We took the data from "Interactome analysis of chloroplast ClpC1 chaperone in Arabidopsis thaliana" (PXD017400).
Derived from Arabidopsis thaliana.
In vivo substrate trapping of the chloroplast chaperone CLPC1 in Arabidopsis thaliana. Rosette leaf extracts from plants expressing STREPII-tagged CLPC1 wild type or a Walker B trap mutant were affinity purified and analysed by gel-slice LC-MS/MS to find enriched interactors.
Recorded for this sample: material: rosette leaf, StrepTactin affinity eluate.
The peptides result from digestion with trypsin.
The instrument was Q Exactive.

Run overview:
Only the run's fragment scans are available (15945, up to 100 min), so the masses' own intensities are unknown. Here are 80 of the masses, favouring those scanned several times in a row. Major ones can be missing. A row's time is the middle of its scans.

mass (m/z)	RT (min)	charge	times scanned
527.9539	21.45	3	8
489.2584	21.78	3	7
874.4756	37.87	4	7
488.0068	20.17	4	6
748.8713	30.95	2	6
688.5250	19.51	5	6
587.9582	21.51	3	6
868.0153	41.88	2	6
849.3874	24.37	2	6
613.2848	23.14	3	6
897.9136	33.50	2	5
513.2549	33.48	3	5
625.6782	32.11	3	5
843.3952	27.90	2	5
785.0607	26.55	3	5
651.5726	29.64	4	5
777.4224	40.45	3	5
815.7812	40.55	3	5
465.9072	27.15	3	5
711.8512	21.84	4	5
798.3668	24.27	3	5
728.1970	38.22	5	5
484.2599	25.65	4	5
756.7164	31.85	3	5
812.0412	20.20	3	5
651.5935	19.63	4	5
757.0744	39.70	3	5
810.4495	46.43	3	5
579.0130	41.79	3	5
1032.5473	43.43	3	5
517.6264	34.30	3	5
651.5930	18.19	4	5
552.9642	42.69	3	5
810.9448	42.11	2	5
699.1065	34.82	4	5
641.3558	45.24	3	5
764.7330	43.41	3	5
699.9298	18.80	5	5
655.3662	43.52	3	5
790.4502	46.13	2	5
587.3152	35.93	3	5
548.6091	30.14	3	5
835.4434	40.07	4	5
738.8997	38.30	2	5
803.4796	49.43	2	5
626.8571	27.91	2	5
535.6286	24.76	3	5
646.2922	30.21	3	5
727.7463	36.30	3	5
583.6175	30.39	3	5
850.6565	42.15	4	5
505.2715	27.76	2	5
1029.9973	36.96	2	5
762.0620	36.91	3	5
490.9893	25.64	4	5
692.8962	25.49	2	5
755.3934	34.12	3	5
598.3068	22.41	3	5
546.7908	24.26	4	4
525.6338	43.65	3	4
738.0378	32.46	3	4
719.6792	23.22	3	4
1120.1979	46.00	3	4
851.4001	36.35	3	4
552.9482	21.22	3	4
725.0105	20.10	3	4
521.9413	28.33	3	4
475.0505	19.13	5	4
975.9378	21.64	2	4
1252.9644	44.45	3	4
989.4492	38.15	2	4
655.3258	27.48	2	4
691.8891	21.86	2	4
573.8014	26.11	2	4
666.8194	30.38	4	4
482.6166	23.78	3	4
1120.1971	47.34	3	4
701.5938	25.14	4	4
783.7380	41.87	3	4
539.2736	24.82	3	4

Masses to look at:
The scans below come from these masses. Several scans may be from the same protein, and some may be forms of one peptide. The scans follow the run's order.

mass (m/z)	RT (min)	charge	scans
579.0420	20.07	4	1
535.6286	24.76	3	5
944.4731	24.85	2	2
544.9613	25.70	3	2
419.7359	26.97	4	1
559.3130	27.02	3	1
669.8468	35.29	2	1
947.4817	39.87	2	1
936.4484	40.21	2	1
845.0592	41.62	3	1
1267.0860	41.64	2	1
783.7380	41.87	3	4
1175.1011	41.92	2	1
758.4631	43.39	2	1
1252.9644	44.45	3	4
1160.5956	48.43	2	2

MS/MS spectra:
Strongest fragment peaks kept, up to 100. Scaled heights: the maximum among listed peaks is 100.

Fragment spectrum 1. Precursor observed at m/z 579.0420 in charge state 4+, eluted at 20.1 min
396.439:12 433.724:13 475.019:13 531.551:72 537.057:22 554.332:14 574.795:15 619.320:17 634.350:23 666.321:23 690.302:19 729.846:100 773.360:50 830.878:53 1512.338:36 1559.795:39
Identified fragments: 729.846 y12^2 | 773.360 y13^2 +S | 830.878 y14^2 +D | 554.332 b5
Top hit: NTKPLVDSPVREDEENDTVR
Assignment confidence: low

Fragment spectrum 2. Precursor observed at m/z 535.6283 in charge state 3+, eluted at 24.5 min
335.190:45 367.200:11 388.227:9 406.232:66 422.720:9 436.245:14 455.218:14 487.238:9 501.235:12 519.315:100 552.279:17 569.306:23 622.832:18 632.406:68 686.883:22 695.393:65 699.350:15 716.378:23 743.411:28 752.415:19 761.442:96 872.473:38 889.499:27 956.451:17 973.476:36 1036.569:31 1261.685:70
Identified fragments: 335.190 y3 +STK | 406.232 y4 +A | 519.315 y5 +I | 632.406 y6 +I | 761.442 y7 +E | 889.499 y8 +Q | 1036.569 y9 +F | 1261.685 y11 +PQ | 695.393 y12^2 +K | 752.415 y13^2 +N | 569.306 b5 | 716.378 b6 +F | 422.720 b7^2 +Q | 973.476 b8 +E | 487.238 b8^2 | 872.473 y8-17 | 436.245 y8-18^2 | 622.832 y11-17^2 | 686.883 y12-17^2 | 743.411 y13-18^2 | 552.279 b5-17 | 699.350 b6-17 | 956.451 b8-17
Top hit: TNKPQFQEIIASTK
Assignment confidence: high

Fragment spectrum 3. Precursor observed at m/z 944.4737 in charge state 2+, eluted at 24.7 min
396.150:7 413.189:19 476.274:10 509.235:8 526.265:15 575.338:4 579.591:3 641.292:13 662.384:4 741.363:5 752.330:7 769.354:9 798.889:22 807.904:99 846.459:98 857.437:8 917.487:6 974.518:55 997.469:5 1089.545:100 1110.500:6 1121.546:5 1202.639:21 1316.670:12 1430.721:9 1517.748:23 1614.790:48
Identified fragments: 476.274 y4 | 575.338 y5 +V | 662.384 y6 +S | 846.459 y8 +PS | 917.487 y9 +A | 974.518 y10 +G | 1089.545 y11 +D | 1202.639 y12 +I | 1316.670 y13 +N | 1430.721 y14 +N | 1517.748 y15 +S | 1614.790 y16 +P | 807.904 y16^2 | 857.437 y17^2 +V | 798.889 y16-18^2 | 526.265 int. PSNNI | 641.292 int. PSNNID
Top hit: SSVPSNNIDGAPSSVELSK
Assignment confidence: high

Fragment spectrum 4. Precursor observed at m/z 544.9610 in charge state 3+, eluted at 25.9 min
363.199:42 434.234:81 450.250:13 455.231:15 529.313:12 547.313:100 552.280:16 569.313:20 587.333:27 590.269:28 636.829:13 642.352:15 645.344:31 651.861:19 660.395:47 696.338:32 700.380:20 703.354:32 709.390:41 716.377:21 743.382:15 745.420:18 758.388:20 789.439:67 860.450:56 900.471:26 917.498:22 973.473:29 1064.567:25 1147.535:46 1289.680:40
Compared with scan 2, this peptide measures about 28.00 Da heavier. The peaks in common include that scan's b6 and b8. Shifted by that mass: that scan's y5 to 547.313, y6 to 660.395, y7 to 789.439, y8 to 917.498, y9 to 1064.567.
Identified fragments: 547.313 y5 | 660.395 y6 +I | 789.439 y7 +E | 917.498 y8 +Q | 1064.567 y9 +F | 1289.680 y11 +PQ | 645.344 y11^2 | 709.390 y12^2 +K | 716.377 b6 | 973.473 b8 +QE | 900.471 y8-17 | 450.250 y8-18^2 | 636.829 y11-17^2 | 700.380 y12-18^2 | 552.280 b5-17
Top hit: TNKPQFQEIIAS(fo)TK
Assignment confidence: low
Other possibilities: TNKPQFQEIIAST(fo)K [very low]
Same sequence; the site is what is uncertain.

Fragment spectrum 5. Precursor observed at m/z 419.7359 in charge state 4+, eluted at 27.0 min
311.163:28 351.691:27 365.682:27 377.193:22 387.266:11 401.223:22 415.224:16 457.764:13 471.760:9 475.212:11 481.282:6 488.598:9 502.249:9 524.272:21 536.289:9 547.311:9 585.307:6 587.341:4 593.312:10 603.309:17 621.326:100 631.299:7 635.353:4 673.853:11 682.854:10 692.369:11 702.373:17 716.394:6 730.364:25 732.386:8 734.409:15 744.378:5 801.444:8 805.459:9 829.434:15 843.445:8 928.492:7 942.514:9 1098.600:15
Identified fragments: 524.272 y4 | 621.326 y5 +P | 311.163 y5^2 | 734.409 y6 +L | 928.492 y8 +GH | 1098.600 y10 +GL | 682.854 y12^2 +EH | 732.386 y13^2 +V | 488.598 y13^3 | 635.353 b6 | 805.459 b8 +LG | 942.514 b9 +H | 471.760 b9^2 | 603.309 y5-18 | 716.394 y6-18 | 673.853 y12-18^2
Top hit: LVVEHGLGHLPFTEK
Assignment confidence: high

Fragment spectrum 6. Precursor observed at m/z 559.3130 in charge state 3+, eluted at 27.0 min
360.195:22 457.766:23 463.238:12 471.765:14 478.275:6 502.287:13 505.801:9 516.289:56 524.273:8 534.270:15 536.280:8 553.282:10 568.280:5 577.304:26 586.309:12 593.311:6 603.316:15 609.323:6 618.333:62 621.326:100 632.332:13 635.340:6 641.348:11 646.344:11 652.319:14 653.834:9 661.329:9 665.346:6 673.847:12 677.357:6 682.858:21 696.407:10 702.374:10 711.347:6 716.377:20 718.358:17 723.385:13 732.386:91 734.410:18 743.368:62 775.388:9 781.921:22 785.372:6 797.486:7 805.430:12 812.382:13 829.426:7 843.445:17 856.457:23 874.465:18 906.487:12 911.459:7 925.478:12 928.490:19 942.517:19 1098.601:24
The same neutral mass as scan 5, at another charge and at about the same time. The peaks in common include scan 5's b9^2, y4, y5, y6, y8, y10, y12^2 and y13^2.
Identified fragments: 524.273 y4 | 621.326 y5 +P | 734.410 y6 +L | 928.490 y8 +GH | 1098.601 y10 +GL | 618.333 y11^2 +H | 682.858 y12^2 +E | 732.386 y13^2 +V | 781.921 y14^2 +V | 942.517 b9 | 471.765 b9^2 | 603.316 y5-18 | 911.459 y8-17 | 609.323 y11-18^2 | 673.847 y12-18^2 | 723.385 y13-18^2
Top hit: LVVEHGLGHLPFTEK
Assignment confidence: high

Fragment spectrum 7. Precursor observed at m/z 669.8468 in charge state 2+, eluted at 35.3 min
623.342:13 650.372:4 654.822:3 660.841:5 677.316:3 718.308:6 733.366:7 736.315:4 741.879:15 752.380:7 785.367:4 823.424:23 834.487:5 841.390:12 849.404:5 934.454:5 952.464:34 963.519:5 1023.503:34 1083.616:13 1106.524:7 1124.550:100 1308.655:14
Identified fragments: 623.342 y5 | 752.380 y6 +E | 823.424 y7 +A | 952.464 y8 +E | 1023.503 y9 +A | 1124.550 y10 +T | 934.454 y8-18 | 785.367 b8-18 | 660.841 parent-18^2
Top hit: TLTAEAESFLKE
Assignment confidence: high

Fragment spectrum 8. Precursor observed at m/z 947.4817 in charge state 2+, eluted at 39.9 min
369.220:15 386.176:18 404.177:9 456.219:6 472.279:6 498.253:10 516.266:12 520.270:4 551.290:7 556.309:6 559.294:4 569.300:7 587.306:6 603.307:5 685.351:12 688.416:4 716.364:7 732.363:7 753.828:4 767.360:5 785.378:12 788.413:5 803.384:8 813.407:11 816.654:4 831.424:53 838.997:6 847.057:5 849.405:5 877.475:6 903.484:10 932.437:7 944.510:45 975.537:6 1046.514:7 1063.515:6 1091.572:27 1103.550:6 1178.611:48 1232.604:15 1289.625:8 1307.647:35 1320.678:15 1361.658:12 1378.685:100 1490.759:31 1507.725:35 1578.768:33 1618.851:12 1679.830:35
Relative to scan 7, this peptide measures about 555.27 Da heavier. Moved by the same mass: that scan's y5 to 1178.611 (y10 here), y6 to 1307.647 (y11 here), y7 to 1378.685 (y12 here), y8 to 1507.725 (y13 here), y9 to 1578.768 (y14 here).
Identified fragments: 404.177 y3 +QEQ | 831.424 y7 | 944.510 y8 +L | 1091.572 y9 +F | 1178.611 y10 +S | 1307.647 y11 +E | 1378.685 y12 +A | 1507.725 y13 +E | 1578.768 y14 +A | 1679.830 y15 +T | 516.266 b5 | 587.306 b6 +A | 803.384 b8 +ES | 1063.515 b10 +FL | 1320.678 b12 +KE | 1490.759 b14 +GI | 1618.851 b15 +Q | 813.407 y7-18 | 1289.625 y11-18 | 1361.658 y12-17 | 369.220 b4-18 | 498.253 b5-18 | 569.300 b6-18 | 785.378 b8-18 | 932.437 b9-18
Top hit: TLTAEAESFLKEGIQEQ
Assignment confidence: high

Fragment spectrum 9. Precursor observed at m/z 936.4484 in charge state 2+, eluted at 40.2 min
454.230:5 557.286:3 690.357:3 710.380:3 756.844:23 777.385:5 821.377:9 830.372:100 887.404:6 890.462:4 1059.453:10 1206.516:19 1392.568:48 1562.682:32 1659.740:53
Identified fragments: 887.404 y7 | 1059.453 y9 +GD | 1206.516 y10 +F | 1392.568 y12 +GE | 1562.682 y14 +GL | 1659.740 y15 +P | 830.372 y15^2 | 821.377 y15-18^2 | 454.230 int. PGLGE
Top hit: VIPGLGEFGDRYFGTDE
Assignment confidence: fairly high

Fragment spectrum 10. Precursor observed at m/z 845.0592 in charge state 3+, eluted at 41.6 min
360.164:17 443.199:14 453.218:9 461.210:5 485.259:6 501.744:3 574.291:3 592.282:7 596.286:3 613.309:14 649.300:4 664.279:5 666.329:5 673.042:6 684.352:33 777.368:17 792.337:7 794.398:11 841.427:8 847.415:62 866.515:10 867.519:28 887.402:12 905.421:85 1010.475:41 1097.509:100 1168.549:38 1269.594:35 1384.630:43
Identified fragments: 485.259 y3 +FYR | 613.309 y4 +Q | 684.352 y5 +A | 847.415 y6 +Y | 1010.475 y7 +Y | 1097.509 y8 +S | 1168.549 y9 +A | 1269.594 y10 +T | 1384.630 y11 +D | 592.282 b5 | 649.300 b6 +G | 777.368 b7 +Q | 905.421 b8 +Q | 596.286 y4-17 | 841.427 b8-64 | 887.402 b8-18 | 664.279 int. PSFM(ox)GQ
Top hit: LPSFM(ox)GQQPFDTASYYAQFYR
Assignment confidence: high

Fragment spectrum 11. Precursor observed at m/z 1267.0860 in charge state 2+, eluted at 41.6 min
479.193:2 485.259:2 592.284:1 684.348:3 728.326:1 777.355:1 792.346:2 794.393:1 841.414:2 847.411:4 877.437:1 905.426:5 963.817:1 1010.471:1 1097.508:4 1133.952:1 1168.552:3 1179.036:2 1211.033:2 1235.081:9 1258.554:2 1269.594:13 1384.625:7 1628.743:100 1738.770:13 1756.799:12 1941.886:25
The same neutral mass as scan 10, at another charge and at about the same time. Recurring here: that scan's y3, y5, y6, y7, y8, y9, y10 and y11.
Identified fragments: 485.259 y3 +FYR | 684.348 y5 +AQ | 847.411 y6 +Y | 1010.471 y7 +Y | 1097.508 y8 +S | 1168.552 y9 +A | 1269.594 y10 +T | 1384.625 y11 +D | 1628.743 y13 +PF | 1756.799 y14 +Q | 1941.886 y16 +GQ | 592.284 b5 | 777.355 b7 +GQ | 905.426 b8 +Q | 1738.770 y14-18 | 1235.081 parent-64^2 | 1258.554 parent-17^2
Top hit: LPSFM(ox)GQQPFDTASYYAQFYR
Assignment confidence: high

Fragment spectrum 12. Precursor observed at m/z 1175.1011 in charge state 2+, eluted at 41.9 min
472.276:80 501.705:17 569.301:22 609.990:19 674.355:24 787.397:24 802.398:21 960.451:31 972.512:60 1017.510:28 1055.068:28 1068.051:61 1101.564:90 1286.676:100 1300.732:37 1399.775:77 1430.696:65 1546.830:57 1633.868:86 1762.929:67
Compared with scan 8, the neutral mass is about 455.24 Da heavier. Shifted by that mass: scan 8's y7 to 1286.676 (y10 here), y8 to 1399.775 (y11 here), y9 to 1546.830 (y12 here), y10 to 1633.868 (y13 here).
Identified fragments: 674.355 y5 | 802.398 y6 +Q | 972.512 y8 +GI | 1101.564 y9 +E | 1286.676 y10 +K(cam) | 1399.775 y11 +L | 1546.830 y12 +F | 1633.868 y13 +S | 1762.929 y14 +E | 1017.510 y17^2 +AEA | 1068.051 y18^2 +T | 569.301 b6-18
Top hit: TLTAEAESFLK(cam)EGIQEQLER
Assignment confidence: medium

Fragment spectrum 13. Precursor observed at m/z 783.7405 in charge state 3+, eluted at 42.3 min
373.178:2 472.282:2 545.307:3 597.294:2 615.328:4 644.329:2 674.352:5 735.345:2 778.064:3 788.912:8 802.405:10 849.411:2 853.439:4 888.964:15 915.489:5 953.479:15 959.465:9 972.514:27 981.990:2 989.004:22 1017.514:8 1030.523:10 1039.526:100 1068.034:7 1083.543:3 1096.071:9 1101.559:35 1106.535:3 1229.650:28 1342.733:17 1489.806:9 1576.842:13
Identified fragments: 545.307 y4 | 674.352 y5 +E | 802.405 y6 +Q | 915.489 y7 +I | 972.514 y8 +G | 1101.559 y9 +E | 1229.650 y10 +K | 615.328 y10^2 | 1342.733 y11 +L | 1489.806 y12 +F | 1576.842 y13 +S | 788.912 y13^2 | 853.439 y14^2 +E | 888.964 y15^2 +A | 953.479 y16^2 +E | 989.004 y17^2 +A | 1039.526 y18^2 +T | 1096.071 y19^2 +L | 644.329 b6 | 1083.543 y9-18 | 1030.523 y18-18^2 | 778.064 parent-17^3
Top hit: (cam)-TLTAEAESFLKEGIQEQLER
Assignment confidence: medium

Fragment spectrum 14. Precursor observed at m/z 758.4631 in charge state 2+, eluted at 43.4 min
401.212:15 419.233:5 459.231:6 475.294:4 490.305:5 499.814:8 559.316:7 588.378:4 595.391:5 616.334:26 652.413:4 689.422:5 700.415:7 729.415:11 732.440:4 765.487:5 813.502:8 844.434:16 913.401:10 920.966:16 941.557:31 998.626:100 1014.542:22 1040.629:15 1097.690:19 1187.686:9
Identified fragments: 475.294 y5 | 588.378 y6 +L | 689.422 y7 +T | 998.626 y10 +PVL | 499.814 y10^2 | 1097.690 y11 +V | 419.233 b4 | 401.212 b4-18
Top hit: FASIVPVLTLAGISK
Assignment confidence: fairly high
Looks chimeric with: DLTFVQLNQLIGR, 2+, precursor 758.93. Ions: 700.415 y6 | 813.502 y7 | 941.557 y8 | 1040.629 y9 | 1187.686 y10

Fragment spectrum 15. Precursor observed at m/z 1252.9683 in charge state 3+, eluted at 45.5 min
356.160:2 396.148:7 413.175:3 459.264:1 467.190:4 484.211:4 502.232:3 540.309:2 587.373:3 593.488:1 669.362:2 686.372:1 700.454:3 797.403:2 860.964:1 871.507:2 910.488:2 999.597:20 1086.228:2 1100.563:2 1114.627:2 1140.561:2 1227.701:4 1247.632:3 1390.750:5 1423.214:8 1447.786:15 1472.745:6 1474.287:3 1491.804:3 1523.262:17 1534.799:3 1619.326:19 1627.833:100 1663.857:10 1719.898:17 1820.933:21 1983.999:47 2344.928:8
Identified fragments: 587.373 y5 | 700.454 y6 +I | 999.597 y9 +GLE | 1114.627 y10 +D | 1227.701 y11 +L | 1390.750 y12 +Y | 1447.786 y13 +G | 1663.857 y15 +TN(deam) | 860.964 y16^2 +G | 1423.214 y25^2 | 1472.745 y26^2 +V | 1523.262 y27^2 +T | 502.232 b5 | 1619.326 y29-18^2 | 413.175 b4-18 | 484.211 b5-18 | 540.309 int. PLTVE
Top hit: QSQSAPLTVEEQIM(ox)TIYTGTN(deam)GYLDGLEIGQVRK
Assignment confidence: medium
Other possibilities: QSQSAPLTVEEQ(deam)IM(ox)TIYTGTNGYLDGLEIGQVRK [very low]
Same sequence; the site is what is uncertain.

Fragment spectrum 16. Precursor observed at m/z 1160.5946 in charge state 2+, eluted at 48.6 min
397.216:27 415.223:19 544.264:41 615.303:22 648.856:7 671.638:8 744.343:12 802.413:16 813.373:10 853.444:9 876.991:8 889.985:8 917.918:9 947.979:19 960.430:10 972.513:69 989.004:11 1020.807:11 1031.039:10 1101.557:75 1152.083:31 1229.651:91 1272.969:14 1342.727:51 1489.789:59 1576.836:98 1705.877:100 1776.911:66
Identified fragments: 802.413 y6 | 972.513 y8 +GI | 1101.557 y9 +E | 1229.651 y10 +K | 1342.727 y11 +L | 1489.789 y12 +F | 1576.836 y13 +S | 1705.877 y14 +E | 853.444 y14^2 | 1776.911 y15 +A | 989.004 y17^2 +AE | 415.223 b4 | 544.264 b5 +E | 615.303 b6 +A | 744.343 b7 +E | 813.373 b8-18 | 960.430 b9-18 | 1152.083 parent-17^2
Top hit: (fo)-TLTAEAESFLKEGIQEQLER
Assignment confidence: medium
Other possibilities: T(fo)LTAEAESFLKEGIQEQLER [very low]; TLT(fo)AEAESFLKEGIQEQLER [very low]
Same sequence; the site is what is uncertain.

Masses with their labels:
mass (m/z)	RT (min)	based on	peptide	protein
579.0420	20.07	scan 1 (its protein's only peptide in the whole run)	NTKPLVDSPVREDEENDTVR (uncertain)	At3g05675, if the peptide is right (rests on one peptide)
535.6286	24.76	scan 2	TNKPQFQEIIASTK	atpA
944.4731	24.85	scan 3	SSVPSNNIDGAPSSVELSK	Flocculation protein (DUF1296) (Q0WUY5)
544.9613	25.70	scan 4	TNKPQFQEIIAS(fo)TK (site uncertain)	atpA
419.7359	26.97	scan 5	LVVEHGLGHLPFTEK	UKL1 (or a close relative)
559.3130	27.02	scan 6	LVVEHGLGHLPFTEK	UKL1 (or a close relative)
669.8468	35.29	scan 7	TLTAEAESFLKE	atpA
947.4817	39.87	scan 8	TLTAEAESFLKEGIQEQ	atpA
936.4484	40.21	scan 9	VIPGLGEFGDRYFGTDE	UKL1 (or a close relative)
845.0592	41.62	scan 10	LPSFM(ox)GQQPFDTASYYAQFYR	Flocculation protein (DUF1296) (Q0WUY5)
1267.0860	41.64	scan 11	LPSFM(ox)GQQPFDTASYYAQFYR	Flocculation protein (DUF1296) (Q0WUY5)
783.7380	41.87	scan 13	(cam)-TLTAEAESFLKEGIQEQLER (uncertain)	atpA, if the peptide is right
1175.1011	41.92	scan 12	TLTAEAESFLK(cam)EGIQEQLER (uncertain)	atpA, if the peptide is right
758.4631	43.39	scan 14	FASIVPVLTLAGISK	SUR1
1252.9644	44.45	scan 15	QSQSAPLTVEEQIM(ox)TIYTGTN(deam)GYLDGLEIGQVRK (site uncertain)	atpA
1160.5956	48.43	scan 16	(fo)-TLTAEAESFLKEGIQEQLER (site uncertain)	atpA

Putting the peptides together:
- Scans 2, 4, 7, 8, 15 and 16: 5 peptides of ATP synthase subunit alpha, chloroplastic (atpA, P56757). These scans cover residues 423-456 and 467-500 of its 507 residues. Scans 12 and 13 may belong here too.
- Scans 3, 10 and 11: 2 peptides of Flocculation protein (DUF1296) (At3g07660, Q0WUY5). These scans cover residues 181-199 and 524-544 of its 841 residues.
- Scans 5, 6 and 9: 2 peptides of Uridine/cytidine kinase UKL1, chloroplastic (UKL1, Q9FKS0). These scans cover residues 311-325 and 467-483 of its 486 residues. Each could also come from a close relative.